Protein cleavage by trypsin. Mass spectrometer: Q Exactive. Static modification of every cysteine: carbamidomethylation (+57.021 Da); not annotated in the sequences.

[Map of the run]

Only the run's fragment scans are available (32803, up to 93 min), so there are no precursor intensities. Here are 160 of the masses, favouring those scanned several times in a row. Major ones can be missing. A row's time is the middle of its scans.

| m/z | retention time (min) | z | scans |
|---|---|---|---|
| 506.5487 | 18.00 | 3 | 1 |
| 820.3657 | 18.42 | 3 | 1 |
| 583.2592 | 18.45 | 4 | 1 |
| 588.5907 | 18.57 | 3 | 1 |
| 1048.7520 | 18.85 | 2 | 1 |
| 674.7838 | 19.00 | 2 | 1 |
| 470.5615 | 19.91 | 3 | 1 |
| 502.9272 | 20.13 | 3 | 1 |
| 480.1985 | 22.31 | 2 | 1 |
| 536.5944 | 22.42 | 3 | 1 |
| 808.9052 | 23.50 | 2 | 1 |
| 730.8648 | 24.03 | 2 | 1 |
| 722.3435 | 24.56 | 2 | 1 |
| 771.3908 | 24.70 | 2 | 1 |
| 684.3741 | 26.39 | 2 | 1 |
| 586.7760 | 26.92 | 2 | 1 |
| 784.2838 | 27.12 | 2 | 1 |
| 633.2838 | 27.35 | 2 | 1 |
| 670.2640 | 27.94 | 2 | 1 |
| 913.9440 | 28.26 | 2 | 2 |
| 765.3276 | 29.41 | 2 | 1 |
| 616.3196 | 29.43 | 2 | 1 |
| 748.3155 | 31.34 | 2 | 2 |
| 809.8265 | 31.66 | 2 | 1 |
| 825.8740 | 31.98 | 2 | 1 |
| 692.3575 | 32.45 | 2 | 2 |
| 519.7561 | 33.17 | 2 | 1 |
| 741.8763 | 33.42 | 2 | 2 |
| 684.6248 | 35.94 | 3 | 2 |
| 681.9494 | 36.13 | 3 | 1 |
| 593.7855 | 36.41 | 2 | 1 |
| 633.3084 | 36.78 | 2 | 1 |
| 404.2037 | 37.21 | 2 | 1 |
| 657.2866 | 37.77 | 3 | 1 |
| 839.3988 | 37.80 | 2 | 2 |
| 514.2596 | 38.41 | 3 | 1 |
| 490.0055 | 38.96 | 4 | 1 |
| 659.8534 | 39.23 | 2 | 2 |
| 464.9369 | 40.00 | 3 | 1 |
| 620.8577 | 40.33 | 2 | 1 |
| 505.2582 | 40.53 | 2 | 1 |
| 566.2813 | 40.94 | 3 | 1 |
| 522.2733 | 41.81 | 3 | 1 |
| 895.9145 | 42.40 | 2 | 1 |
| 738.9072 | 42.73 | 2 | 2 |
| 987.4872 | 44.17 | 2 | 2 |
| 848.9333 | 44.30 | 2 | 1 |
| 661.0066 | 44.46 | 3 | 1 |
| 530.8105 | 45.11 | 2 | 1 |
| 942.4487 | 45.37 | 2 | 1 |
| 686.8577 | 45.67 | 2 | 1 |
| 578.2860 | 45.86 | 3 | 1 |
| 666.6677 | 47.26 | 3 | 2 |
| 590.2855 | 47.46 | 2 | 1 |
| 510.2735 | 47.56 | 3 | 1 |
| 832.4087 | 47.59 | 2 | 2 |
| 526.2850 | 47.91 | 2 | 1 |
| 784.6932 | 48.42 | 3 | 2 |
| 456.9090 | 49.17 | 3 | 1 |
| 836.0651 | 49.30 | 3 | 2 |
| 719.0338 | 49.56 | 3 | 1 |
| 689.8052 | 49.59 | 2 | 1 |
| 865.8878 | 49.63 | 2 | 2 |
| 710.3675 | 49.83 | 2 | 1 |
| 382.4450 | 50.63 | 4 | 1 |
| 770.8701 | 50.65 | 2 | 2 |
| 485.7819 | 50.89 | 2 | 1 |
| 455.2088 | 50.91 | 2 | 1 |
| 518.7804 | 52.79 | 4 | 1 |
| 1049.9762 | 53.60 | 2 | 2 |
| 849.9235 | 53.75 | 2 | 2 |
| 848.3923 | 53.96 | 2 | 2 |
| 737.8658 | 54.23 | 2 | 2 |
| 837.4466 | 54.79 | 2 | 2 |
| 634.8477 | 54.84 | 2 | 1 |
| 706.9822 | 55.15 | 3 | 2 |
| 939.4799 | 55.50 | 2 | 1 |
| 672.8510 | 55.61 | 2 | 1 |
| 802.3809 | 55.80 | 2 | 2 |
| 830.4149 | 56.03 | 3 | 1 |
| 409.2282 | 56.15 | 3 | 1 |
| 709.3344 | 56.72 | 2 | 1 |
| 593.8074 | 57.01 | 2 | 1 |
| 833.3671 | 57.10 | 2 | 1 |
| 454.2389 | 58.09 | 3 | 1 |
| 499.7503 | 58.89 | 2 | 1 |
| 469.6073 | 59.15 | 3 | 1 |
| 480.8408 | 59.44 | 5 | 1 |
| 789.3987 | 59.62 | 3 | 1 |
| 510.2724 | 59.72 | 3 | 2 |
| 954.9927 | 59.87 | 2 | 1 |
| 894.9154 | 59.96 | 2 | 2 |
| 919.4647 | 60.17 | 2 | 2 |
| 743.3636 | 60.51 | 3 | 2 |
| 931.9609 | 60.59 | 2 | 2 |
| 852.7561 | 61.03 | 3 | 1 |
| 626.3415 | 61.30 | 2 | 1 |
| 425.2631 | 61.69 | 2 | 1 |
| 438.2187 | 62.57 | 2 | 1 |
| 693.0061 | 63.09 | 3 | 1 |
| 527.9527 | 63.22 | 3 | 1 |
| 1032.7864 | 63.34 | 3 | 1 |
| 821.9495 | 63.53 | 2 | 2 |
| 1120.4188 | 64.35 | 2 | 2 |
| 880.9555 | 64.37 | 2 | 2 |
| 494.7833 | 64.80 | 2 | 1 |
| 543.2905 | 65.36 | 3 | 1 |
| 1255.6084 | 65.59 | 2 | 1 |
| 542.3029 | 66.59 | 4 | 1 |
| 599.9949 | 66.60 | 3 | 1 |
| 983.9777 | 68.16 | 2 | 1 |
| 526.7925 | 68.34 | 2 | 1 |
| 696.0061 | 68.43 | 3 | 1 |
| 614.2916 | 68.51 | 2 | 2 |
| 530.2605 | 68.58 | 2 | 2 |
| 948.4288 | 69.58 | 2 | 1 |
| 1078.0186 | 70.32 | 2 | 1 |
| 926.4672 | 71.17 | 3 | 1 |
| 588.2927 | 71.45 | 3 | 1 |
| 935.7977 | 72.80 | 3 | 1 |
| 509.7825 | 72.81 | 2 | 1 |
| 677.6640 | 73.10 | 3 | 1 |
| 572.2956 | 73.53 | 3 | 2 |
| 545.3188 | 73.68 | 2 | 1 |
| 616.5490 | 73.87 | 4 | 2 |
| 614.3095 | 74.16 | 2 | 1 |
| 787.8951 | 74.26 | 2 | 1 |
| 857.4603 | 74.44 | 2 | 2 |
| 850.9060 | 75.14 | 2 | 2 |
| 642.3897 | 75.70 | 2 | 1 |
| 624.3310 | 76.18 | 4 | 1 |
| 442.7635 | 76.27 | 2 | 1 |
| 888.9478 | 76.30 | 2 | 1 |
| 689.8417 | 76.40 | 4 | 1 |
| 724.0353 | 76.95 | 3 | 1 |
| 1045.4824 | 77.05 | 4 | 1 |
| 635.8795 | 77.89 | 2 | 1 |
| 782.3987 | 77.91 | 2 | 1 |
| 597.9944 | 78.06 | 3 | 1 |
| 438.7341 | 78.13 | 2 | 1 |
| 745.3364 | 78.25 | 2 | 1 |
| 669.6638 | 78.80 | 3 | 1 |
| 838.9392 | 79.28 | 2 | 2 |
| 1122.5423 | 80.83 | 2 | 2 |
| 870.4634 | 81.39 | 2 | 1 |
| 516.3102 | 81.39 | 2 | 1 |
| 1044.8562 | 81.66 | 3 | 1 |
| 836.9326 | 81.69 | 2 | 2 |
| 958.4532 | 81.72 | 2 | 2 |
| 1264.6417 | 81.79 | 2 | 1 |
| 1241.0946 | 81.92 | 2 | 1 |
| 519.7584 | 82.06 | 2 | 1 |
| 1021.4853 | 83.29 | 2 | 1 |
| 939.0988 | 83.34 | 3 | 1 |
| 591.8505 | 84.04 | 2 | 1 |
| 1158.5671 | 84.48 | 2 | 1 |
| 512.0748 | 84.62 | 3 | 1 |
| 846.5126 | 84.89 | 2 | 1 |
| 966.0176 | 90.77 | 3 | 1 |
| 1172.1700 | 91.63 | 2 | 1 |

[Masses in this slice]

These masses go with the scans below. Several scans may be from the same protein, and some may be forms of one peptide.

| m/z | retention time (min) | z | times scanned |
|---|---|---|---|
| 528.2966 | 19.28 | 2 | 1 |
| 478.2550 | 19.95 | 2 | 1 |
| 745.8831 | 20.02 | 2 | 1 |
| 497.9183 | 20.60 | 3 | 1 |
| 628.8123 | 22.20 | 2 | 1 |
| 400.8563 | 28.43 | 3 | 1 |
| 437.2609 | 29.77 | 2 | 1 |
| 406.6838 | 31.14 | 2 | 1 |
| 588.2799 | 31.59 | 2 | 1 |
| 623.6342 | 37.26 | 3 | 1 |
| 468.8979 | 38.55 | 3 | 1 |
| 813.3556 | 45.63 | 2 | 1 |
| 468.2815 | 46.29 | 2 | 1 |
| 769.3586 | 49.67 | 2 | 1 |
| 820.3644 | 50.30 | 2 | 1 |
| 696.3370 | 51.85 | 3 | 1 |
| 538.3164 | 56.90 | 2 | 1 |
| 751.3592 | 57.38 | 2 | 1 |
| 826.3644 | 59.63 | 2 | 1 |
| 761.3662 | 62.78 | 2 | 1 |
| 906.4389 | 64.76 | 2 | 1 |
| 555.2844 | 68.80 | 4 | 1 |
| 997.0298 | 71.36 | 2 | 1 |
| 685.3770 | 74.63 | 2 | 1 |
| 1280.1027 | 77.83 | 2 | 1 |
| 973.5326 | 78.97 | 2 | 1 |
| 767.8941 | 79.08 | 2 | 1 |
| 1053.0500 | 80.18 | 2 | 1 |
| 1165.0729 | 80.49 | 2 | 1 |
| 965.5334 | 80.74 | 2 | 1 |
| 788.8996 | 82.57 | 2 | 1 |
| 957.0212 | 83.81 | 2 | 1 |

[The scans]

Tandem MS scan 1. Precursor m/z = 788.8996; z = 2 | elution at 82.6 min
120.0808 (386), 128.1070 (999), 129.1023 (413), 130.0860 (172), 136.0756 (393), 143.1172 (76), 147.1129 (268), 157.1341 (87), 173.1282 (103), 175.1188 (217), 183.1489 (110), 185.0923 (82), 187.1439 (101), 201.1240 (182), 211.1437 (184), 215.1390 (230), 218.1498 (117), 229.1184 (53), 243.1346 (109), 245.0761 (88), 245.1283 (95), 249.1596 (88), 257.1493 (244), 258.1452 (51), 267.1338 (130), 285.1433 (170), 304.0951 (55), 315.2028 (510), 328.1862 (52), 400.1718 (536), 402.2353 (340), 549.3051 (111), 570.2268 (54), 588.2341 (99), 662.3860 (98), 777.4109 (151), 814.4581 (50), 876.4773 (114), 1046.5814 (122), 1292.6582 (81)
Explained peaks: 147.11 (y1 +K), 218.15 (y2 +A), 315.20 (y3 +P), 402.24 (y4 +S), 549.31 (y5 +F), 662.39 (y6 +L), 777.41 (y7 +D), 876.48 (y8 +V), 1046.58 (y10 +GL), 1292.66 (y12 +DM), 285.14 (b2 +[Acetyl]-LE), 400.17 (b3 +D), 588.23 (b5 +MG), 129.10 (y1-H2O), 130.09 (y1-NH3), 201.12 (y2-NH3), 267.13 (b2-H2O), 570.23 (b5-H2O), 128.11 (a1), 257.15 (a2), 185.09 (internal SP), 229.12 (internal DL), 245.08 (internal ED), 304.10 (internal DMG), 328.19 (internal LVD), 120.08 (imm F)
Peptide: [Acetyl]-LEDMGLVDLFSPAK
Certainty: 0.85
Other contenders: none

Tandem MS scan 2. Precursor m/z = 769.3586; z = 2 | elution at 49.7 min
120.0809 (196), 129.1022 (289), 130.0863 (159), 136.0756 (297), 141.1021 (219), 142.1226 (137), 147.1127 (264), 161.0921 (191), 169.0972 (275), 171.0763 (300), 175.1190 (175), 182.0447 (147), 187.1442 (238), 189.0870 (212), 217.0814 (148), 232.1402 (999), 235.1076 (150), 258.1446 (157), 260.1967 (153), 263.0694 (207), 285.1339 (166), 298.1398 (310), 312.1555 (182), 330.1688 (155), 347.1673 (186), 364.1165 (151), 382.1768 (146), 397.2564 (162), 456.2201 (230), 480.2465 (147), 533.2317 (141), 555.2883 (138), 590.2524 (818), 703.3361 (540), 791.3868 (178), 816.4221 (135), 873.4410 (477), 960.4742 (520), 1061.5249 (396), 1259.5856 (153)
Explained peaks: 175.12 (y1 +R), 232.14 (y2 +G), 347.17 (y3 +D), 533.23 (y5 +GE), 590.25 (y6 +G), 703.34 (y7 +L), 816.42 (y8 +L), 873.44 (y9 +G), 960.47 (y10 +S), 1061.52 (y11 +T), 330.17 (b3 +ITD), 1259.59 (y13-CH4SO), 312.16 (b3-H2O), 187.14 (a2), 161.09 (internal TS-CO), 171.08 (internal TS-H2O), 189.09 (internal TS), 217.08 (internal TD), 258.14 (internal SGL), 263.07 (internal DM[Oxidation]), 364.12 (internal TDM[Oxidation])
Peptide: ITDM[Oxidation]TSGLLGGEDGR
Certainty: 0.99
Other contenders: none

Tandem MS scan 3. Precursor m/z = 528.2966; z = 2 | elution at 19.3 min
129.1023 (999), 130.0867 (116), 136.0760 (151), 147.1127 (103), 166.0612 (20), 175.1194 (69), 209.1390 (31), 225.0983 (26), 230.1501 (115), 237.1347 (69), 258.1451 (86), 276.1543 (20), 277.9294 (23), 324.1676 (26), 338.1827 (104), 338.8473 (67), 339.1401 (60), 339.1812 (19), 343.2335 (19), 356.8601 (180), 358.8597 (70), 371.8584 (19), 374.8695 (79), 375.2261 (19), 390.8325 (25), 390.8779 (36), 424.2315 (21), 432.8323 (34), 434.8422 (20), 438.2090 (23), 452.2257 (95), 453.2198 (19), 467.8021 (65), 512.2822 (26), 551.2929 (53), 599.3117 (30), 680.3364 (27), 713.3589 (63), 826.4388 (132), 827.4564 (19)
Explained peaks: 147.11 (y1 +K), 276.15 (y2 +E), 375.23 (y3 +V), 512.28 (y4 +H), 599.31 (y5 +S), 713.36 (y6 +N), 826.44 (y7 +I), 230.15 (b2 +TK), 343.23 (b3 +I), 129.10 (y1-H2O), 130.09 (y1-NH3), 258.15 (y2-H2O), 324.17 (internal SHV), 339.14 (internal NSH), 438.21 (internal NSHV), 452.23 (internal INSH)
Peptide: TKINSHVEK
Certainty: 0.99
Other contenders: none

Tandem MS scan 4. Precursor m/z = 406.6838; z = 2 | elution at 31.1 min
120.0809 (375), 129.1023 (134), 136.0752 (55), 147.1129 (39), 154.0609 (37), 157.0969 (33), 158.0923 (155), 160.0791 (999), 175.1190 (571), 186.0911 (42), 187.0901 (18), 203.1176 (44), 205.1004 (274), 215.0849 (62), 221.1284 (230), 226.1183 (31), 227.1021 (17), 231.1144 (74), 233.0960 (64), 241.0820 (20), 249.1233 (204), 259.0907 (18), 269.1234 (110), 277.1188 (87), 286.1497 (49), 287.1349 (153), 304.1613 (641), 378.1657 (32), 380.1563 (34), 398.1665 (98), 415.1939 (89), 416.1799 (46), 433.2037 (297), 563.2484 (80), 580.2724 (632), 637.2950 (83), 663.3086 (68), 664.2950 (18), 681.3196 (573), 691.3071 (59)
Explained peaks: 147.11 (y1 +K), 580.27 (y5), 681.32 (y6 +T), 233.10 (b2 +MT), 129.10 (y1-H2O), 563.25 (y5-NH3), 663.31 (y6-H2O), 664.30 (y6-NH3), 215.08 (b2-H2O), 205.10 (a2), 398.17 (p-NH3^2), 269.12 (internal TAN-H2O), 287.13 (internal TAN)
Peptide: MTM[Oxidation]TANK
Certainty: 0.25
Other contenders: none

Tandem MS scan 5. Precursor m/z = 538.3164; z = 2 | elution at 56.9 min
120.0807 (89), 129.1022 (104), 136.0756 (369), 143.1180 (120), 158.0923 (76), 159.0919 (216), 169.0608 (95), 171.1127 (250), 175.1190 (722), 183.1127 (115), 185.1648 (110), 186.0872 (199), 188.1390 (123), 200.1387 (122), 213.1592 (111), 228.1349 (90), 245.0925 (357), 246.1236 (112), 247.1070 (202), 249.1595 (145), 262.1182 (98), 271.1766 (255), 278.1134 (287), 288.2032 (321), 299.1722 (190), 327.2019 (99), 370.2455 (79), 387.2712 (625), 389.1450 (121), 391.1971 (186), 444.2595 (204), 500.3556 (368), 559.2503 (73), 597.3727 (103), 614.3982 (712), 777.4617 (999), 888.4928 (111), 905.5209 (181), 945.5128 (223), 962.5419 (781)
Explained peaks: 175.12 (y1 +R), 288.20 (y2 +I), 387.27 (y3 +V), 500.36 (y4 +I), 614.40 (y5 +N), 777.46 (y6 +Y), 905.52 (y7 +Q), 962.54 (y8 +G), 171.11 (b2 +LG), 299.17 (b3 +Q), 158.09 (y1-NH3), 370.25 (y3-NH3), 597.37 (y5-NH3), 888.49 (y7-NH3), 945.51 (y8-NH3), 559.25 (b5-NH3), 143.12 (a2), 271.18 (a3), 185.16 (internal IV-CO), 186.09 (internal GQ), 200.14 (internal NI-CO), 213.16 (internal IV), 228.13 (internal NI), 278.11 (internal YN), 327.20 (internal NIV), 391.20 (internal YNI), 136.08 (imm Y)
Peptide: LGQYNIVIR
Certainty: 0.99
Other contenders: none

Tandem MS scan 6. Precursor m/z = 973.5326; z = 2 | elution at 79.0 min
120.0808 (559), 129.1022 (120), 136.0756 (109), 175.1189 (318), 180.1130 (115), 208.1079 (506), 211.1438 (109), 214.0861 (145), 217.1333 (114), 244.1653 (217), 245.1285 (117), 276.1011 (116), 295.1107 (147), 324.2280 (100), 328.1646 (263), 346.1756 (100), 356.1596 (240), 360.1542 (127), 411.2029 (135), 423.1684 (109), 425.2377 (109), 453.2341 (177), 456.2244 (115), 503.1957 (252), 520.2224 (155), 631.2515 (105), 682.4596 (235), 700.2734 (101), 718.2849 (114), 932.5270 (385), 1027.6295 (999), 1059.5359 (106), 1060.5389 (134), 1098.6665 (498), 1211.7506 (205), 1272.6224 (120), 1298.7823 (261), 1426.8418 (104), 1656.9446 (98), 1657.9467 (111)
Explained peaks: 175.12 (y1 +R), 682.46 (y6), 1027.63 (y9 +PFT), 1098.67 (y10 +A), 1211.75 (y11 +L), 1298.78 (y12 +S), 1426.84 (y13 +Q), 520.22 (b4), 1656.94 (y15-CH4SO), 208.11 (b2-H2O), 356.16 (b3-NH3), 456.22 (b4-CH4SO), 503.20 (b4-NH3), 631.25 (b5-NH3), 718.28 (b6-NH3), 211.14 (internal PI), 217.13 (internal PF-CO), 245.13 (internal PF), 276.10 (internal M[Oxidation]Q), 295.11 (internal FM[Oxidation]), 324.23 (internal PII), 328.16 (internal PFT-H2O), 346.18 (internal PFT), 423.17 (internal FM[Oxidation]Q), 120.08 (imm F), 1657.95 (y15-CH4SO M+1)
Peptide: QPFM[Oxidation]QSLAPFTPIILAR
Certainty: 0.90
Other contenders: none

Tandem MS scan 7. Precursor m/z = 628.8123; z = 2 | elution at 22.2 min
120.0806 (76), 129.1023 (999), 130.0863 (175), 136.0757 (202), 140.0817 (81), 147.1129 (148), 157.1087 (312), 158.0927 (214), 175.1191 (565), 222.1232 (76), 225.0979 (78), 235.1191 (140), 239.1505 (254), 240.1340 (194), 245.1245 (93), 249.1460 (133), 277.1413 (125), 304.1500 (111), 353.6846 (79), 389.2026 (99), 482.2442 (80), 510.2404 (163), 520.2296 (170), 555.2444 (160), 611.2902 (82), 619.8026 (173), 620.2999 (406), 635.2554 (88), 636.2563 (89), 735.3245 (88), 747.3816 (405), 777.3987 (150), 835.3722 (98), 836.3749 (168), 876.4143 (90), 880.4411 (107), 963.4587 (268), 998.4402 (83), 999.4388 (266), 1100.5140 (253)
Explained peaks: 175.12 (y1 +R), 747.38 (y7), 963.46 (y9 +SE), 1100.51 (y10 +H), 510.24 (b4), 304.15 (b5^2 +P), 353.68 (b6^2 +V), 777.40 (b7 +A), 389.20 (b7^2), 157.11 (y1-H2O), 158.09 (y1-NH3), 245.12 (y2-NH3), 277.14 (b2-NH3), 482.24 (a4), 619.80 (p-H2O^2), 620.30 (p-NH3^2), 225.10 (internal HS)
Peptide: RHSEPVAMSSR
Certainty: 0.99
Other contenders: none

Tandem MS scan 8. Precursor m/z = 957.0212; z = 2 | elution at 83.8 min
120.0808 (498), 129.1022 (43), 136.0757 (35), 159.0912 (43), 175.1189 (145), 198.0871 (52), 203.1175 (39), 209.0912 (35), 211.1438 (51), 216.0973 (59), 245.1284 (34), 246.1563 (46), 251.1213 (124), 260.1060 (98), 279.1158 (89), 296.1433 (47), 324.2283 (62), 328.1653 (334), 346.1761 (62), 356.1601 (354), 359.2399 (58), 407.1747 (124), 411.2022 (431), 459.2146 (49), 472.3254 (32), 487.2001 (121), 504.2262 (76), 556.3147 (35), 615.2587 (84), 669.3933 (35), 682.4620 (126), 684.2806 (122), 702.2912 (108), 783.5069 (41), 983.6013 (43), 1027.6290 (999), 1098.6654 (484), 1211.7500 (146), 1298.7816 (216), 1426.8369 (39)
Against scan 6, this peptide measures about 33.02 Da lighter. Shared peaks include scan 6's y1, y6, y9, y10, y11, y12 and y13. Shifted by that mass: scan 6's b4 to 487.20.
Explained peaks: 175.12 (y1 +R), 246.16 (y2 +A), 359.24 (y3 +L), 472.33 (y4 +I), 682.46 (y6 +PI), 783.51 (y7 +T), 1027.63 (y9 +PF), 1098.67 (y10 +A), 1211.75 (y11 +L), 1298.78 (y12 +S), 1426.84 (y13 +Q), 209.09 (b2 +[Gln->pyro-Glu]-QP), 356.16 (b3 +F), 487.20 (b4 +M), 615.26 (b5 +Q), 702.29 (b6 +S), 684.28 (b6-H2O), 328.17 (a3), 198.09 (internal QS-H2O), 211.14 (internal PI), 216.10 (internal QS), 245.13 (internal PF), 251.12 (internal FM-CO), 260.11 (internal MQ), 279.12 (internal FM), 324.23 (internal PII), 346.18 (internal PFT), 407.17 (internal FMQ), 504.23 (internal PFMQ), 556.31 (internal PFTPI), 669.39 (internal PFTPII), 120.08 (imm F)
Peptide: [Gln->pyro-Glu]-QPFMQSLAPFTPIILAR
Certainty: 0.99
Other contenders: none

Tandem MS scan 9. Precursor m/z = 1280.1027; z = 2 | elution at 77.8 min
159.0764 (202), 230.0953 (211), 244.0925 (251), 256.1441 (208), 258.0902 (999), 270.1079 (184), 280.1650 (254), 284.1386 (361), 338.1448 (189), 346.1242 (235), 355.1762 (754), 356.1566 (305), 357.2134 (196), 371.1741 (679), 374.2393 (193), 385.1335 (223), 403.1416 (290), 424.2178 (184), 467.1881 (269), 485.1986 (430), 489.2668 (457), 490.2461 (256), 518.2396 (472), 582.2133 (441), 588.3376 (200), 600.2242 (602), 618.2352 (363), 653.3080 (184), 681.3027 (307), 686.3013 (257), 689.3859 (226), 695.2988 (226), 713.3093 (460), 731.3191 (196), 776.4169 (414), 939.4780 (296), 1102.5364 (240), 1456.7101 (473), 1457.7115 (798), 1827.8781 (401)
Explained peaks: 374.24 (y3 +QVK), 489.27 (y4 +D), 588.34 (y5 +V), 689.39 (y6 +T), 776.42 (y7 +S), 939.48 (y8 +Y), 1102.54 (y9 +Y), 1456.71 (y12 +PWA), 618.24 (b7), 731.32 (b8 +L), 357.21 (y3-NH3), 356.16 (b5-H2O), 485.20 (b6-H2O), 600.22 (b7-H2O), 713.31 (b8-H2O), 346.12 (internal TED), 355.18 (internal PWA), 371.17 (internal LPC), 518.24 (internal PWAY), 681.30 (internal PWAYY), 1457.71 (y12 M+1)
Peptide: SGAGTEDLPCIPWAYYSTVDQVK with an M+2 precursor
Certainty: 0.90
Other contenders: none

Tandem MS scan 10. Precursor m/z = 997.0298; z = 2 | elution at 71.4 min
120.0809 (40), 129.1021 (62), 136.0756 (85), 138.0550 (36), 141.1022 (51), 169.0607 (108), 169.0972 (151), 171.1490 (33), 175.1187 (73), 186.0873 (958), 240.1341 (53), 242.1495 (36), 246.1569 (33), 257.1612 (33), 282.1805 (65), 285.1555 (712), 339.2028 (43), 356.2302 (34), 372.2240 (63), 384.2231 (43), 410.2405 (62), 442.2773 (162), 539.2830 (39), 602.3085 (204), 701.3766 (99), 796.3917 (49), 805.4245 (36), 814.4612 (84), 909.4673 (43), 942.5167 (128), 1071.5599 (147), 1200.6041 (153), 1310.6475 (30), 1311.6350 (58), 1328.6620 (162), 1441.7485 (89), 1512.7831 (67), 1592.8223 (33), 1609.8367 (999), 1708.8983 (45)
Explained peaks: 175.12 (y1 +R), 246.16 (y2 +A), 442.28 (y4 +PV), 602.31 (y5 +C), 701.38 (y6 +V), 814.46 (y7 +L), 942.52 (y8 +Q), 1071.56 (y9 +E), 1200.60 (y10 +E), 1328.66 (y11 +Q), 1441.75 (y12 +L), 1512.78 (y13 +A), 1609.84 (y14 +P), 805.42 (y14^2), 1708.90 (y15 +V), 186.09 (b2 +GQ), 285.16 (b3 +V), 384.22 (b4 +V), 1310.65 (y11-H2O), 1311.64 (y11-NH3), 1592.82 (y14-NH3), 169.06 (b2-NH3), 257.16 (a3), 356.23 (a4), 141.10 (internal PA-CO), 169.10 (internal PA), 242.15 (internal LQ), 282.18 (internal PAL), 410.24 (internal PALQ), 539.28 (internal PALQE)
Peptide: GQVVPALQEEQLVCPVAR
Certainty: 0.99
Other contenders: none

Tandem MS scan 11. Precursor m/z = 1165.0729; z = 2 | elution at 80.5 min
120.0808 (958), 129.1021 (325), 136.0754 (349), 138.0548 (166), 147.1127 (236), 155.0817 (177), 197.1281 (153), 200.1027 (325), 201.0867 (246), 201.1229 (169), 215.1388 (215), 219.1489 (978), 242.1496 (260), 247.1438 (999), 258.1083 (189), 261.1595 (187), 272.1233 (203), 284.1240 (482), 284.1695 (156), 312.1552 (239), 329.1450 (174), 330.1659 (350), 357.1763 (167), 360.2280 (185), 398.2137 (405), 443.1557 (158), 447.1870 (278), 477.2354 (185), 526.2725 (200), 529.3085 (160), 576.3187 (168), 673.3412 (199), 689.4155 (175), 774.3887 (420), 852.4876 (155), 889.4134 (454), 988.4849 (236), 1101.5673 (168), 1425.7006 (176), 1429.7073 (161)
Explained peaks: 147.11 (y1 +K), 689.42 (y6), 852.49 (y7 +Y), 1425.70 (y13), 129.10 (y1-H2O), 136.08 (imm Y)
Peptide: LPGEYSASVAGEGCVYLQTSLK
Certainty: 0.60
Other contenders: none

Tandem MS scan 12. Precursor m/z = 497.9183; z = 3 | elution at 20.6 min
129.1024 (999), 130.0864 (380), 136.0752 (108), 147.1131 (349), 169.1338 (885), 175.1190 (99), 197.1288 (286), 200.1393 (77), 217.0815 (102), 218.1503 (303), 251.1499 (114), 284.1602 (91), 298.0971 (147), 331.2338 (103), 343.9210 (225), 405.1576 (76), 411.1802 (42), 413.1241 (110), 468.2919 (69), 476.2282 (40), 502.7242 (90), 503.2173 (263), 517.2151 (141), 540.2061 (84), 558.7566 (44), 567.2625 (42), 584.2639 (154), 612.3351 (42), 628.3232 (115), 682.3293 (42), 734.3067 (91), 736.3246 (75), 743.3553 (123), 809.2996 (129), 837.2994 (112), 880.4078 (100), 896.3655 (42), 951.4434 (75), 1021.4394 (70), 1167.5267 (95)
Explained peaks: 147.11 (y1 +K), 218.15 (y2 +A), 331.23 (y3 +L), 468.29 (y4 +H), 628.32 (y5 +C), 743.36 (y6 +N[Deamidated]), 880.41 (y7 +H), 951.44 (y8 +A), 476.23 (y8^2), 1167.53 (y10 +SE), 584.26 (y10^2), 682.33 (y12^2 +PV), 612.34 (b6), 129.10 (y1-H2O), 130.09 (y1-NH3), 200.14 (y2-H2O), 284.16 (internal PVS), 411.18 (internal CHL), 413.12 (internal HN[Deamidated]C)
Peptide: KPVSEAHN[Deamidated]CHLAK
Certainty: 0.99
Other contenders: none

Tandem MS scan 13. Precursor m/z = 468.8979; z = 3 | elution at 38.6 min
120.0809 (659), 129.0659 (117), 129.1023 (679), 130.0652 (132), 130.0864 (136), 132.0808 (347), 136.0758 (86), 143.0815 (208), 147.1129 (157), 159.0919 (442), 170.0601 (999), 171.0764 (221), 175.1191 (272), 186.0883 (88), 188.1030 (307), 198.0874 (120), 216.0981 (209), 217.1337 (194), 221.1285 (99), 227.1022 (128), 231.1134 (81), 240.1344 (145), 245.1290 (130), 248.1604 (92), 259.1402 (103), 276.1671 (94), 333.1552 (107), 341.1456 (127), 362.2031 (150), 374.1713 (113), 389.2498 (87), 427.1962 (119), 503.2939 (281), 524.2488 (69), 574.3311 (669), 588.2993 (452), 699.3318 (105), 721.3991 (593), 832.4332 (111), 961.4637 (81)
Explained peaks: 147.11 (y1 +K), 248.16 (y2 +T), 362.20 (y3 +N), 588.30 (y5 +PE), 961.46 (y8 +PFE), 129.10 (y1-H2O), 130.09 (y1-NH3), 699.33 (y6-H2O), 427.20 (b3-NH3), 524.25 (b4-NH3), 341.15 (internal PEN), 374.17 (internal PFE), 120.08 (imm F), 159.09 (imm W)
Peptide: WEKPFEPENTK
Certainty: 0.99
Other contenders: none

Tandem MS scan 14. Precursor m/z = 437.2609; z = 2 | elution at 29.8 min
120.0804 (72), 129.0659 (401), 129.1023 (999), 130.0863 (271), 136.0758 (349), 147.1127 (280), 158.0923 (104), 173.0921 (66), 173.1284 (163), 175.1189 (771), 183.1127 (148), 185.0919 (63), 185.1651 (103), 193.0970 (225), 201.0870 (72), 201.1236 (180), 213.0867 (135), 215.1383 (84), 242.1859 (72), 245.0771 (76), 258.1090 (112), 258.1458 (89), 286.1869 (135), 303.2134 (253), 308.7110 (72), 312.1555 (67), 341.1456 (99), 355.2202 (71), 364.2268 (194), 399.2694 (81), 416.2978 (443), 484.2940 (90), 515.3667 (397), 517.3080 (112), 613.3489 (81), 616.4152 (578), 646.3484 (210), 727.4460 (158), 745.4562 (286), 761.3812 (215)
Explained peaks: 175.12 (y1 +R), 303.21 (y2 +K), 416.30 (y3 +I), 745.46 (y6 +SLE), 158.09 (y1-NH3), 286.19 (y2-NH3), 399.27 (y3-NH3), 727.45 (y6-H2O), 364.23 (y6-H2O^2), 312.16 (b3-NH3)
Peptide: QSLEIKR
Certainty: 0.80
Other contenders: none

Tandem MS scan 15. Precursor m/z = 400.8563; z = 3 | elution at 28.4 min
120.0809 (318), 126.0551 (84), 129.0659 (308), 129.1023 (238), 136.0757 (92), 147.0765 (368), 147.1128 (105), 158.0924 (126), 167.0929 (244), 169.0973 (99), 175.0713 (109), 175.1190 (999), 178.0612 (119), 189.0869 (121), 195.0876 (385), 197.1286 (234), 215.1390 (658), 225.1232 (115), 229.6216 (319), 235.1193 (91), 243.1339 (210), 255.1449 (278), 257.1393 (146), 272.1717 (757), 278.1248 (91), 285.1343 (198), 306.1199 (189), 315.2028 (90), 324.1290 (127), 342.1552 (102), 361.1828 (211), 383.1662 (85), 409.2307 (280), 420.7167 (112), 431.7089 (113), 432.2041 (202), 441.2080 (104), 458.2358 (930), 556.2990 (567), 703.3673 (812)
Explained peaks: 175.12 (y1 +R), 272.17 (y2 +P), 409.23 (y3 +H), 556.30 (y4 +F), 703.37 (y5 +F), 420.72 (y6^2 +H), 175.07 (b2 +SS), 158.09 (y1-NH3), 255.14 (y2-NH3), 147.08 (a2), 167.09 (internal GH-CO), 195.09 (internal GH), 235.12 (internal HP), 257.14 (internal HF-CO), 285.13 (internal HF), 306.12 (internal EGH-H2O), 324.13 (internal EGH), 342.16 (internal GHF), 432.20 (internal HFF), 120.08 (imm F)
Peptide: SSEGHFFHPR
Certainty: 0.99
Other contenders: none

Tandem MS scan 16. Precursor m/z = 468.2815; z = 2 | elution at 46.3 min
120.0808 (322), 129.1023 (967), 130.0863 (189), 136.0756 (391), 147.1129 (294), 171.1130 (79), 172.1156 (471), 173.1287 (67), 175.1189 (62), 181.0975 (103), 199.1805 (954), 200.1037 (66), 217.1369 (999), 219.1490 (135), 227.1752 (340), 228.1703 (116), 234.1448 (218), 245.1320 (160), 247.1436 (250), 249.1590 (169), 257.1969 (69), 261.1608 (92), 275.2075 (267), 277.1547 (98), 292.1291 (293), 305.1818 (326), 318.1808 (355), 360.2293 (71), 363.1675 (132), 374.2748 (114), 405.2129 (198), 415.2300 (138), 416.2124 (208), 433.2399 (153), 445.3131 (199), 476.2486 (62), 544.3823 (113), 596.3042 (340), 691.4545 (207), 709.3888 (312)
Explained peaks: 147.11 (y1 +K), 234.14 (y2 +S), 305.18 (y3 +A), 433.24 (y4 +Q), 596.30 (y5 +Y), 709.39 (y6 +I), 227.18 (b2 +LL), 129.10 (y1-H2O), 130.09 (y1-NH3), 415.23 (y4-H2O), 416.21 (y4-NH3), 199.18 (a2), 363.17 (internal YQA), 405.21 (internal IYQ), 476.25 (internal IYQA), 136.08 (imm Y)
Peptide: LLIYQASK
Certainty: 0.99
Other contenders: none
Likely co-fragmented peptide: MLFVAVKK/2 at m/z 468.29, with 245.13 (b2), 275.21 (y2), 374.27 (y3), 445.31 (y4), 544.38 (y5), 691.45 (y6)

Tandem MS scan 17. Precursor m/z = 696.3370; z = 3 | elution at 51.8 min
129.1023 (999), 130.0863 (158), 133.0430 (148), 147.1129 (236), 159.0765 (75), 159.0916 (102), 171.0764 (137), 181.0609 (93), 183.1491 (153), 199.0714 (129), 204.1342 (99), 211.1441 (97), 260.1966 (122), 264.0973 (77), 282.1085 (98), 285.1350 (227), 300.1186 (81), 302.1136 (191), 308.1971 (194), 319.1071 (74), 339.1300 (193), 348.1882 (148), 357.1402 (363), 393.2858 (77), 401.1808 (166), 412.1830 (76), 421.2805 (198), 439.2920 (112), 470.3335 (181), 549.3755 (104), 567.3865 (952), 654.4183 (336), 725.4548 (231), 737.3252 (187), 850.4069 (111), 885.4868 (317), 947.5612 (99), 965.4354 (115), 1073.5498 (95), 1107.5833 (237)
Explained peaks: 147.11 (y1 +K), 204.13 (y2 +G), 348.19 (y4 +GS), 737.33 (y8), 850.41 (y9 +I), 965.44 (y10 +D), 129.10 (y1-H2O), 130.09 (y1-NH3), 211.14 (b2-NH3), 133.04 (imm C(cam)), 159.09 (imm W)
Peptide: KVWDVVEEHDIGCTAGSGK
Certainty: 0.90
Other contenders: none

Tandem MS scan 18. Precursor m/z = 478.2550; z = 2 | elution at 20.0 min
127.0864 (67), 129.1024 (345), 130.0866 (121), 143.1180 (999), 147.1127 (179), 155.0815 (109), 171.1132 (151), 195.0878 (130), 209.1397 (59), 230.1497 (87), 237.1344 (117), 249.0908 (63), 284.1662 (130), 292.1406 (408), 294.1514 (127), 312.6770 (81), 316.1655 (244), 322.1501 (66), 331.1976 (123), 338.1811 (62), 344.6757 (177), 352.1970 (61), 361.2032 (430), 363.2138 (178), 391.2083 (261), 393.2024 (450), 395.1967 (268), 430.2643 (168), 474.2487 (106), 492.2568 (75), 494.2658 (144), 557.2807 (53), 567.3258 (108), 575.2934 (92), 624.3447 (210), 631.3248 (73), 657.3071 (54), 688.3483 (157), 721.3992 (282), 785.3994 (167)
Explained peaks: 147.11 (y1 +K), 294.15 (y2 +M[Oxidation]), 395.20 (y3 +T), 494.27 (y4 +V), 631.32 (y5 +H), 316.17 (y5^2), 688.35 (y6 +G), 344.68 (y6^2), 785.40 (y7 +P), 393.20 (y7^2), 171.11 (b2 +AV), 129.10 (y1-H2O), 130.09 (y1-NH3), 230.15 (y2-CH4SO), 331.20 (y3-CH4SO), 430.26 (y4-CH4SO), 567.33 (y5-CH4SO), 284.17 (y5-CH4SO^2), 624.34 (y6-CH4SO), 312.68 (y6-CH4SO^2), 721.40 (y7-CH4SO), 361.20 (y7-CH4SO^2), 143.12 (a2), 127.09 (internal PG-CO), 155.08 (internal PG), 195.09 (internal GH), 209.14 (internal HV-CO), 237.13 (internal HV), 249.09 (internal TM[Oxidation]), 292.14 (internal PGH), 338.18 (internal HVT), 391.21 (internal VPGH), 492.26 (internal PGHVT)
Peptide: AVPGHVTM[Oxidation]K
Certainty: 0.99
Other contenders: none

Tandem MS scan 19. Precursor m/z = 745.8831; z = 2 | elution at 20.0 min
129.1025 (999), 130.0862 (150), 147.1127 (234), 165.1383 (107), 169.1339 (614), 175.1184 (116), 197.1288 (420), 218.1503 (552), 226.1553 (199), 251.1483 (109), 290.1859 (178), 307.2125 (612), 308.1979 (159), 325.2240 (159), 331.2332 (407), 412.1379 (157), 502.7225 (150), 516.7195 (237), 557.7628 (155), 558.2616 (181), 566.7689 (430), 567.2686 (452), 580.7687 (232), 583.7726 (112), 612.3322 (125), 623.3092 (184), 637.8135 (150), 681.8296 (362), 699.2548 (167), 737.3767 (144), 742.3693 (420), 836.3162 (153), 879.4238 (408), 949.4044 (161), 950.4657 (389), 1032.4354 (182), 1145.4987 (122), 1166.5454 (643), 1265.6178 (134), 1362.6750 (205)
Compared with scan 12, the neutral mass is about 0.98 Da lighter. Recurring here: scan 12's b6, y1, y2 and y3. Moved by the same mass, divided by the ion's charge: scan 12's y6 to 742.37, y7 to 879.42, y8 to 950.47, y10 to 1166.55, y10^2 to 583.77.
Explained peaks: 147.11 (y1 +K), 218.15 (y2 +A), 331.23 (y3 +L), 742.37 (y6 +NCH), 879.42 (y7 +H), 950.47 (y8 +A), 1166.55 (y10 +SE), 583.77 (y10^2), 1265.62 (y11 +V), 1362.68 (y12 +P), 681.83 (y12^2), 226.16 (b2 +KP), 325.22 (b3 +V), 612.33 (b6 +SEA), 580.77 (b10^2), 129.10 (y1-H2O), 130.09 (y1-NH3), 307.21 (b3-H2O), 308.20 (b3-NH3), 737.38 (p-NH3^2), 169.13 (internal PV-CO), 197.13 (internal PV), 251.15 (internal HL), 412.14 (internal HNC)
Peptide: KPVSEAHNCHLAK
Certainty: 0.99
Other contenders: none

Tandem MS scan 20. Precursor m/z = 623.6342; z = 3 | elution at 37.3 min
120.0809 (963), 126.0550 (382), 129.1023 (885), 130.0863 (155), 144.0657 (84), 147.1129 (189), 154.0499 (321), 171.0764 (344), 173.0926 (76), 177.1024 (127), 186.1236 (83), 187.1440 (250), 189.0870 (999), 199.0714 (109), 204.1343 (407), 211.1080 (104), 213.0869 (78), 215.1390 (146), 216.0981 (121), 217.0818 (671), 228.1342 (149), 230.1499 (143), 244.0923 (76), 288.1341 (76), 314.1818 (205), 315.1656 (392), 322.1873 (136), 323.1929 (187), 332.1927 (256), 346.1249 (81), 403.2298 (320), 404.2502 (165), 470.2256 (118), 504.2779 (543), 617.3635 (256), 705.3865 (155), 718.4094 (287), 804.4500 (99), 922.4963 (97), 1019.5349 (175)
Explained peaks: 147.11 (y1 +K), 204.13 (y2 +G), 332.19 (y3 +Q), 403.23 (y4 +A), 504.28 (y5 +T), 617.36 (y6 +L), 718.41 (y7 +T), 922.50 (y9 +GF), 217.08 (b2 +SE), 346.12 (b3 +E), 288.13 (b5^2 +TK), 129.10 (y1-H2O), 130.09 (y1-NH3), 186.12 (y2-H2O), 314.18 (y3-H2O), 315.17 (y3-NH3), 199.07 (b2-H2O), 189.09 (a2), 173.09 (internal TA), 187.14 (internal TL-CO), 215.14 (internal TL), 216.10 (internal N[Deamidated]Q-CO), 230.15 (internal TK), 244.09 (internal N[Deamidated]Q), 120.08 (imm F)
Peptide: SEETKEN[Deamidated]QGFTLTAQGK
Certainty: 0.65
Other contenders: SEETKENQ[Deamidated]GFTLTAQGK (prob. 0.25)

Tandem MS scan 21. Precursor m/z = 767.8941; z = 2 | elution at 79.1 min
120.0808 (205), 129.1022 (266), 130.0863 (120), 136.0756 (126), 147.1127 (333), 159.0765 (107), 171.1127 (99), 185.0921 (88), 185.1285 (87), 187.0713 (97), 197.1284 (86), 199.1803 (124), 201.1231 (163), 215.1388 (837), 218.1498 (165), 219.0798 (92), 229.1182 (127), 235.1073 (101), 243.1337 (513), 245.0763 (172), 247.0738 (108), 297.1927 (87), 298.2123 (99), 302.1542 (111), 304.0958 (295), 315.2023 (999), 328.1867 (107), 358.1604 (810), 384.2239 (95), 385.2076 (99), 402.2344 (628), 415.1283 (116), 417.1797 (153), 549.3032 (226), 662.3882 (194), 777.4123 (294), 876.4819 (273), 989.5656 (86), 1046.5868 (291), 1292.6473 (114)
Relative to scan 1, this peptide measures about 42.01 Da lighter. Shared peaks include scan 1's y3, y4, y5, y6, y7, y8, y10 and y12. Shifted by that mass: scan 1's b2 to 243.13, b3 to 358.16.
Explained peaks: 147.11 (y1 +K), 218.15 (y2 +A), 315.20 (y3 +P), 402.23 (y4 +S), 549.30 (y5 +F), 662.39 (y6 +L), 777.41 (y7 +D), 876.48 (y8 +V), 989.57 (y9 +L), 1046.59 (y10 +G), 1292.65 (y12 +DM), 243.13 (b2 +LE), 358.16 (b3 +D), 129.10 (y1-H2O), 130.09 (y1-NH3), 201.12 (y2-NH3), 297.19 (y3-H2O), 384.22 (y4-H2O), 385.21 (y4-NH3), 215.14 (a2), 171.11 (internal GL), 185.09 (internal SP), 219.08 (internal DM-CO), 229.12 (internal DL), 235.11 (internal FS), 245.08 (internal ED), 247.07 (internal DM), 302.15 (internal MGL), 304.10 (internal DMG), 328.19 (internal LVD), 417.18 (internal DMGL), 120.08 (imm F)
Peptide: LEDMGLVDLFSPAK
Certainty: 0.99
Other contenders: none

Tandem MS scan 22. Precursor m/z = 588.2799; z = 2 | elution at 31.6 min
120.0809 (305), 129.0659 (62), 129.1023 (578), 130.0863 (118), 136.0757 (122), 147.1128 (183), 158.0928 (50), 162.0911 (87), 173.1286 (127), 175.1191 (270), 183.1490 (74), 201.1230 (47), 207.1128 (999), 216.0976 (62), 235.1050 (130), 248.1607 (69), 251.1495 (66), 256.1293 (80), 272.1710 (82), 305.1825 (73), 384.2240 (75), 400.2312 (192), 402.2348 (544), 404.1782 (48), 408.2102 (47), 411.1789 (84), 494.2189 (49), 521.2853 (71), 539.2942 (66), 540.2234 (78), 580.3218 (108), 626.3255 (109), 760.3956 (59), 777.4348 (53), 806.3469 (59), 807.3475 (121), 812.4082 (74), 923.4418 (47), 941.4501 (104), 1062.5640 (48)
Explained peaks: 147.11 (y1 +K), 248.16 (y2 +T), 305.18 (y3 +G), 402.23 (y4 +P), 539.29 (y5 +H), 812.41 (y7 +CL), 941.45 (y8 +E), 235.11 (b2 +SF), 129.10 (y1-H2O), 130.09 (y1-NH3), 384.22 (y4-H2O), 521.29 (y5-H2O), 923.44 (y8-H2O), 207.11 (a2), 251.15 (internal LH), 256.13 (internal PGT), 411.18 (internal CLH), 540.22 (internal ECLH), 120.08 (imm F)
Peptide: SFECLHPGTK
Certainty: 0.99
Other contenders: none

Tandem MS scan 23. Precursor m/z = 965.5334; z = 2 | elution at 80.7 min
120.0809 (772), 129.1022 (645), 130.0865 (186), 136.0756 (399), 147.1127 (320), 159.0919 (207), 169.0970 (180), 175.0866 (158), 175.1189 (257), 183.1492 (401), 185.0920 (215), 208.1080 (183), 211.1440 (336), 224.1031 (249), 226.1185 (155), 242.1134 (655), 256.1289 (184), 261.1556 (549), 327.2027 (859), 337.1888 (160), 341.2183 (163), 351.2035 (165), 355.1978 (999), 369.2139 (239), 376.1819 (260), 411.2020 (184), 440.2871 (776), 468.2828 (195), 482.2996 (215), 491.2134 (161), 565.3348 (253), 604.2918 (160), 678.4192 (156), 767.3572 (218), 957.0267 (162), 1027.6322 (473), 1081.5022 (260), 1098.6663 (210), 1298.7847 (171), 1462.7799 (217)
Compared with scan 6, the neutral mass is about 16.00 Da lighter. The peaks in common include that scan's y1, y9, y10 and y12.
Explained peaks: 175.12 (y1 +R), 1027.63 (y9), 1098.67 (y10 +A), 1298.78 (y12 +SL), 226.12 (b2 +QP), 208.11 (b2-H2O), 957.03 (p-NH3^2), 120.08 (imm F)
Peptide: QPFMQSLAPFTPIILAR
Certainty: 0.90
Other contenders: none

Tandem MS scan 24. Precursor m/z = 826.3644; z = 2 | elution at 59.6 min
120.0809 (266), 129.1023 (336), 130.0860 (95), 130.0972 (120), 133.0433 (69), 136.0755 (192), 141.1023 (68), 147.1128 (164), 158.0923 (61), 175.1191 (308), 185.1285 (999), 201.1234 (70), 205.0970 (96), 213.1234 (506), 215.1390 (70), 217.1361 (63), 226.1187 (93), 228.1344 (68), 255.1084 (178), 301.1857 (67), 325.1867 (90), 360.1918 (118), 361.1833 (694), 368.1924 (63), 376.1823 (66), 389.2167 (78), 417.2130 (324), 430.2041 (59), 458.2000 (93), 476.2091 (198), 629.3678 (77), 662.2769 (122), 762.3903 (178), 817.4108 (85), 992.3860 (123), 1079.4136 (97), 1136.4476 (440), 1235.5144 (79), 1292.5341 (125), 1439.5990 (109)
Explained peaks: 175.12 (y1 +R), 361.18 (y3 +GE), 476.21 (y4 +D), 662.28 (y6 +GE), 992.39 (y10), 1136.45 (y12 +GS), 1235.51 (y13 +V), 1292.53 (y14 +G), 1439.60 (y15 +F), 213.12 (b2 +[Delta:H(2)C(2)]-SV), 360.19 (b3 +F), 417.21 (b4 +G), 158.09 (y1-NH3), 458.20 (y4-H2O), 185.13 (a2), 389.22 (a4), 205.10 (internal FG), 120.08 (imm F)
Peptide: [Delta:H(2)C(2)]-SVFGVGSGGSEGEDGER
Certainty: 0.80
Other contenders: none

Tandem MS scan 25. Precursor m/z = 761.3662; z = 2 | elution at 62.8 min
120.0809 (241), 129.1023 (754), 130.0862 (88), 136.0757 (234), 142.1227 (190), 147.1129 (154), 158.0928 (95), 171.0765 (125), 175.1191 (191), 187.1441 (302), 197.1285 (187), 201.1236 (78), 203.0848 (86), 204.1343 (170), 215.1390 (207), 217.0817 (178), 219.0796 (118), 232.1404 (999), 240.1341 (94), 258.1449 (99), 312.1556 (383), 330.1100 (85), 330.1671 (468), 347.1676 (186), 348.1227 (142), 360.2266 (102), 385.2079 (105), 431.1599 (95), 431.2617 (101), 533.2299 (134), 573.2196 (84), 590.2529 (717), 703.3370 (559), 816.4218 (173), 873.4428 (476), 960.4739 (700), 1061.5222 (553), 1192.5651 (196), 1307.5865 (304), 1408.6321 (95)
Against scan 2, this peptide measures about 15.98 Da lighter. Shared peaks include that scan's y3, y5, y6, y7, y8, y9, y10 and y11.
Explained peaks: 175.12 (y1 +R), 232.14 (y2 +G), 347.17 (y3 +D), 533.23 (y5 +GE), 590.25 (y6 +G), 703.34 (y7 +L), 816.42 (y8 +L), 873.44 (y9 +G), 960.47 (y10 +S), 1061.52 (y11 +T), 1192.57 (y12 +M), 1307.59 (y13 +D), 1408.63 (y14 +T), 215.14 (b2 +IT), 330.17 (b3 +D), 158.09 (y1-NH3), 197.13 (b2-H2O), 312.16 (b3-H2O), 187.14 (a2), 217.08 (internal TD), 240.13 (internal SGL-H2O), 258.14 (internal SGL), 330.11 (internal TDM-H2O), 348.12 (internal TDM)
Peptide: ITDMTSGLLGGEDGR
Certainty: 0.99
Other contenders: none

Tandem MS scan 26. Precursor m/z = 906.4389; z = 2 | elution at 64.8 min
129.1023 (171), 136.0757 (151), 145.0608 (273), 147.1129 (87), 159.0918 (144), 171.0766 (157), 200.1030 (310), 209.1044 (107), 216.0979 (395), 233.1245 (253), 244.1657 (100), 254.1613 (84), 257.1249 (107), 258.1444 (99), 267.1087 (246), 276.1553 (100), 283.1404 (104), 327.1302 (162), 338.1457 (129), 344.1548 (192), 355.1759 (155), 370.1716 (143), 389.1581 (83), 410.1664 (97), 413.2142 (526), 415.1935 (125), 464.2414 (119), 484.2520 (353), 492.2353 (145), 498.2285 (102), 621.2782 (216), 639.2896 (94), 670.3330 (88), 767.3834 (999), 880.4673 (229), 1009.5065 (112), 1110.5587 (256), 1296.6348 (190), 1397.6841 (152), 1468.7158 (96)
Explained peaks: 147.11 (y1 +K), 276.16 (y2 +E), 413.21 (y3 +H), 484.25 (y4 +A), 670.33 (y5 +W), 767.38 (y6 +P), 880.47 (y7 +L), 1009.51 (y8 +E), 1110.56 (y9 +T), 1296.63 (y10 +W), 1397.68 (y11 +T), 1468.72 (y12 +A), 145.06 (b2 +SG), 216.10 (b3 +A), 344.15 (b4 +Q), 415.19 (b5 +A), 129.10 (y1-H2O), 258.14 (y2-H2O), 327.13 (b4-NH3), 498.23 (b6-H2O), 200.10 (internal AQ), 209.10 (internal AH), 257.12 (internal GAQ), 267.11 (internal HE), 338.15 (internal AHE), 355.18 (internal PWA), 492.24 (internal PWAH), 621.28 (internal PWAHE), 159.09 (imm W)
Peptide: SGAQATWTELPWAHEK
Certainty: 0.99
Other contenders: none

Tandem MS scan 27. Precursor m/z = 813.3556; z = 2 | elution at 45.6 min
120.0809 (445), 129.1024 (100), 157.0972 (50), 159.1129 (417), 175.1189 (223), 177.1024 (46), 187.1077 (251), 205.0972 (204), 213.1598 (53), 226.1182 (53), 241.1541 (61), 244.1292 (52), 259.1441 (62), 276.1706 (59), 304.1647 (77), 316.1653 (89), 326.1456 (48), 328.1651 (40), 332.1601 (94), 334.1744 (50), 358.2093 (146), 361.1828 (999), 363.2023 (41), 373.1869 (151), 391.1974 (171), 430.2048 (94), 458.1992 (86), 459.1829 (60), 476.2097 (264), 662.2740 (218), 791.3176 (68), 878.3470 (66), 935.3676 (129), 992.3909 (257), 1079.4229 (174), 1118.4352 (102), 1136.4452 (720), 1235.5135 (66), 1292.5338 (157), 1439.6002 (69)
Explained peaks: 175.12 (y1 +R), 304.16 (y2 +E), 361.18 (y3 +G), 476.21 (y4 +D), 662.27 (y6 +GE), 791.32 (y7 +E), 878.35 (y8 +S), 935.37 (y9 +G), 992.39 (y10 +G), 1079.42 (y11 +S), 1136.45 (y12 +G), 1235.51 (y13 +V), 1292.53 (y14 +G), 1439.60 (y15 +F), 187.11 (b2 +SV), 334.17 (b3 +F), 391.20 (b4 +G), 458.20 (y4-H2O), 459.18 (y4-NH3), 1118.44 (y12-H2O), 316.17 (b3-H2O), 373.19 (b4-H2O), 159.11 (a2), 363.20 (a4), 129.10 (internal GV-CO), 157.10 (internal GV), 177.10 (internal FG-CO), 205.10 (internal FG), 226.12 (internal VGS-H2O), 244.13 (internal VGS), 120.08 (imm F)
Peptide: SVFGVGSGGSEGEDGER
Certainty: 0.99
Other contenders: none

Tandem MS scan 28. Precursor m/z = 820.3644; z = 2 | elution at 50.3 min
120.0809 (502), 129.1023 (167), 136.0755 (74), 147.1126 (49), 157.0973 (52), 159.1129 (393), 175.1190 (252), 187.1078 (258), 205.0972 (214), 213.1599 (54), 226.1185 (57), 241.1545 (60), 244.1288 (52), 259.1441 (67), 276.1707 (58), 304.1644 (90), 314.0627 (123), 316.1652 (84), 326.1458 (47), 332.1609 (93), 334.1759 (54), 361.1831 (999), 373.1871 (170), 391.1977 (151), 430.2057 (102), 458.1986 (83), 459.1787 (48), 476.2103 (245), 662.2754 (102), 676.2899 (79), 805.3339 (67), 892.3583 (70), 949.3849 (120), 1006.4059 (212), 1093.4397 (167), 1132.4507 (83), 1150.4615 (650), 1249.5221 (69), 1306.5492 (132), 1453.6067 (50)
Explained peaks: 175.12 (y1 +R), 304.16 (y2 +E), 361.18 (y3 +G), 476.21 (y4 +D), 676.29 (y6 +GE[Methyl]), 805.33 (y7 +E), 892.36 (y8 +S), 949.38 (y9 +G), 1006.41 (y10 +G), 1093.44 (y11 +S), 1150.46 (y12 +G), 1249.52 (y13 +V), 1306.55 (y14 +G), 1453.61 (y15 +F), 187.11 (b2 +SV), 334.18 (b3 +F), 391.20 (b4 +G), 458.20 (y4-H2O), 459.18 (y4-NH3), 1132.45 (y12-H2O), 316.17 (b3-H2O), 373.19 (b4-H2O), 159.11 (a2), 129.10 (internal GV-CO), 157.10 (internal GV), 205.10 (internal FG), 226.12 (internal VGS-H2O), 244.13 (internal VGS), 120.08 (imm F)
Peptide: SVFGVGSGGSEGE[Methyl]DGER
Certainty: 0.45
Other contenders: SVFGVGSGGSE[Methyl]GEDGER (prob. 0.40)

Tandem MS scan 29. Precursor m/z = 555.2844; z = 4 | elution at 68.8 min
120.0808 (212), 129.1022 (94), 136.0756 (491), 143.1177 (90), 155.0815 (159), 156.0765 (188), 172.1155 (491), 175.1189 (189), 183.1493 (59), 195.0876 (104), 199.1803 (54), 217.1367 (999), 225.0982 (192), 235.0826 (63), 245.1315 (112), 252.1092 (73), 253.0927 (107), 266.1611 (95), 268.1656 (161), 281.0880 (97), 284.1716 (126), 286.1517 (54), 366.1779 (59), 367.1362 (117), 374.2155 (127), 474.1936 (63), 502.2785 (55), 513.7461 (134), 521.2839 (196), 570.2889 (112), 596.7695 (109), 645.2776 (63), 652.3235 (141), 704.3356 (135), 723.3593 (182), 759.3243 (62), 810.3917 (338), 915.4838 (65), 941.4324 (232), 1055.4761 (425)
Explained peaks: 284.17 (y2 +HK), 502.28 (y4 +AF), 704.34 (y6 +SD), 268.17 (b3 +LPG), 570.29 (b11^2), 129.10 (y1-H2O), 266.16 (y2-H2O), 183.15 (a2), 120.08 (imm F), 136.08 (imm Y)
Peptide: LPGIVADSRDDLYVSDAFHK
Certainty: 0.90
Other contenders: none

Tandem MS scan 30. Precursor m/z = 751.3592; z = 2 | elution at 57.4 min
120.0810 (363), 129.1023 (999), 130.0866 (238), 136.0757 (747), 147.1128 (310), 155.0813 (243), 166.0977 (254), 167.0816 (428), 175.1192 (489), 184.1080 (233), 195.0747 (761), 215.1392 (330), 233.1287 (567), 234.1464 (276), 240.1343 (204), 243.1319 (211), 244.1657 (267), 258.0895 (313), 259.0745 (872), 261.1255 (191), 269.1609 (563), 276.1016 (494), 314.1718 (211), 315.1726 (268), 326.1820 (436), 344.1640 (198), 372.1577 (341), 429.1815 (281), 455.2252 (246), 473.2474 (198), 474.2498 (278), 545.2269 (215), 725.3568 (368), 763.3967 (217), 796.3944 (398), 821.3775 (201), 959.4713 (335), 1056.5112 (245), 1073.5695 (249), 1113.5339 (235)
Explained peaks: 269.16 (y2 +HL), 326.18 (y3 +G), 455.23 (y4 +E), 725.36 (y7 +GNV), 796.39 (y8 +A), 1056.51 (y10 +PY), 1113.53 (y11 +G), 276.10 (b2 +QM[Oxidation]), 258.09 (b2-H2O), 259.07 (b2-NH3), 372.16 (b3-NH3), 429.18 (b4-NH3), 155.08 (internal GP), 261.13 (internal M[Oxidation]L), 136.08 (imm Y)
Peptide: QM[Oxidation]LGPYAGNVEGHL
Certainty: 0.99
Other contenders: none

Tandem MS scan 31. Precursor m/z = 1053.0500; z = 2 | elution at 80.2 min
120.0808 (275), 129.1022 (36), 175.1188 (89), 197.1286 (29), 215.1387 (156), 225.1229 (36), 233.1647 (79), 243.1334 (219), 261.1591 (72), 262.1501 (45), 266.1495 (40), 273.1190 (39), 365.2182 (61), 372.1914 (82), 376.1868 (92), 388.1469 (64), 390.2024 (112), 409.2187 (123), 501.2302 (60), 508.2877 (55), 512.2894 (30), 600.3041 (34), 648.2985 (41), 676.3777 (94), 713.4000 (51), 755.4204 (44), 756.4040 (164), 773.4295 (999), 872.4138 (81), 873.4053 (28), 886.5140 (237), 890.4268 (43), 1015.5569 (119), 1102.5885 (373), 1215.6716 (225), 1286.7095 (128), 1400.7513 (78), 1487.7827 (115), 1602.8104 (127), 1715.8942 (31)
Explained peaks: 175.12 (y1 +R), 262.15 (y2 +S), 409.22 (y3 +F), 508.29 (y4 +V), 676.38 (y6 +PA), 773.43 (y7 +P), 886.51 (y8 +L), 1015.56 (y9 +E), 1102.59 (y10 +S), 1215.67 (y11 +L), 1286.71 (y12 +A), 1400.75 (y13 +N), 1487.78 (y14 +S), 1602.81 (y15 +D), 1715.89 (y16 +L), 243.13 (b2 +EL), 390.20 (b3 +F), 890.43 (b8), 755.42 (y7-H2O), 756.40 (y7-NH3), 225.12 (b2-H2O), 372.19 (b3-H2O), 600.30 (b5-H2O), 872.41 (b8-H2O), 873.41 (b8-NH3), 215.14 (a2), 233.16 (internal LF-CO), 261.16 (internal LF), 266.15 (internal PPA), 273.12 (internal SNA), 365.22 (internal PPAV), 376.19 (internal FLD), 388.15 (internal DSNA), 512.29 (internal PPAVF), 120.08 (imm F)
Peptide: ELFLDSNALSELPPAVFSR
Certainty: 0.99
Other contenders: none

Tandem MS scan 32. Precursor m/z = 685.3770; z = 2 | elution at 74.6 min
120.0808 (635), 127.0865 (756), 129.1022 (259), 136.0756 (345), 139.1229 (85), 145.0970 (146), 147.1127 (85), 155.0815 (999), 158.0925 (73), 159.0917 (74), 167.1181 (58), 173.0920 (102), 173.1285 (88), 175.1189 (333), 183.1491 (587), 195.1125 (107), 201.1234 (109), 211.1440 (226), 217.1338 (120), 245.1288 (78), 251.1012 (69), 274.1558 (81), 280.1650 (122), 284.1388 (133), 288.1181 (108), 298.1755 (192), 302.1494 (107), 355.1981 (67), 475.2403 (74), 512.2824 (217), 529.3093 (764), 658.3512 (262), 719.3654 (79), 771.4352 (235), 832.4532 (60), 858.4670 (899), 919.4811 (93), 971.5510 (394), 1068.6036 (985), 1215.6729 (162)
Explained peaks: 175.12 (y1 +R), 529.31 (y5), 658.35 (y6 +E), 771.44 (y7 +I), 858.47 (y8 +S), 971.55 (y9 +L), 1068.60 (y10 +P), 1215.67 (y11 +F), 155.08 (b2 +GP), 302.15 (b3 +F), 512.28 (b5 +PL), 158.09 (y1-NH3), 284.14 (b3-H2O), 127.09 (a2), 274.16 (a3), 173.13 (internal LS-CO), 183.15 (internal PL-CO), 201.12 (internal LS), 211.14 (internal PL), 217.13 (internal PF-CO), 245.13 (internal PF), 280.17 (internal PLS-H2O), 298.18 (internal PLS), 355.20 (internal PTGV), 120.08 (imm F)
Peptide: GPFPLSIEPTGVR
Certainty: 0.99
Other contenders: none

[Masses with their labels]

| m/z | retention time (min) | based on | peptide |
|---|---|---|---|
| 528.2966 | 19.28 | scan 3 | TKINSHVEK |
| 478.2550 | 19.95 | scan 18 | AVPGHVTM[Oxidation]K |
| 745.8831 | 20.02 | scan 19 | KPVSEAHNCHLAK |
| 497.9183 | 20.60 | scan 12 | KPVSEAHN[Deamidated]CHLAK |
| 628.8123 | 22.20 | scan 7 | RHSEPVAMSSR |
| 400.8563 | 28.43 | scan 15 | SSEGHFFHPR |
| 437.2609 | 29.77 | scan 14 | QSLEIKR (uncertain) |
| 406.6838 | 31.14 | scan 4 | MTM[Oxidation]TANK (only a guess) |
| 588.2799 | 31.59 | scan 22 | SFECLHPGTK |
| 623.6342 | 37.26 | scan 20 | SEETKEN[Deamidated]QGFTLTAQGK (uncertain) |
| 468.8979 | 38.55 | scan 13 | WEKPFEPENTK |
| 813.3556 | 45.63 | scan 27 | SVFGVGSGGSEGEDGER |
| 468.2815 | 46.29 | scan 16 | LLIYQASK |
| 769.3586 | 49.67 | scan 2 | ITDM[Oxidation]TSGLLGGEDGR |
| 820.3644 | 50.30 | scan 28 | SVFGVGSGGSEGE[Methyl]DGER (site uncertain) |
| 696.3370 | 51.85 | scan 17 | KVWDVVEEHDIGCTAGSGK |
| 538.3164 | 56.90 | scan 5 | LGQYNIVIR |
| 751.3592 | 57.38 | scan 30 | QM[Oxidation]LGPYAGNVEGHL |
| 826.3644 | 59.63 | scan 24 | [Delta:H(2)C(2)]-SVFGVGSGGSEGEDGER (uncertain) |
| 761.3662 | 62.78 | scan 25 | ITDMTSGLLGGEDGR |
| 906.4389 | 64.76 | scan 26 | SGAQATWTELPWAHEK |
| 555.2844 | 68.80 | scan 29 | LPGIVADSRDDLYVSDAFHK |
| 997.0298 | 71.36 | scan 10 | GQVVPALQEEQLVCPVAR |
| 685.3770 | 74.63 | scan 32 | GPFPLSIEPTGVR |
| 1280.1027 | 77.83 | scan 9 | SGAGTEDLPCIPWAYYSTVDQVK with an M+2 precursor |
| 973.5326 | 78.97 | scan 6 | QPFM[Oxidation]QSLAPFTPIILAR |
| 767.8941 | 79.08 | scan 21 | LEDMGLVDLFSPAK |
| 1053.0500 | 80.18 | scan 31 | ELFLDSNALSELPPAVFSR |
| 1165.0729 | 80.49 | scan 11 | LPGEYSASVAGEGCVYLQTSLK (uncertain) |
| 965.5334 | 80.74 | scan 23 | QPFMQSLAPFTPIILAR |
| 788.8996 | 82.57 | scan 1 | [Acetyl]-LEDMGLVDLFSPAK |
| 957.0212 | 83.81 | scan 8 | [Gln->pyro-Glu]-QPFMQSLAPFTPIILAR |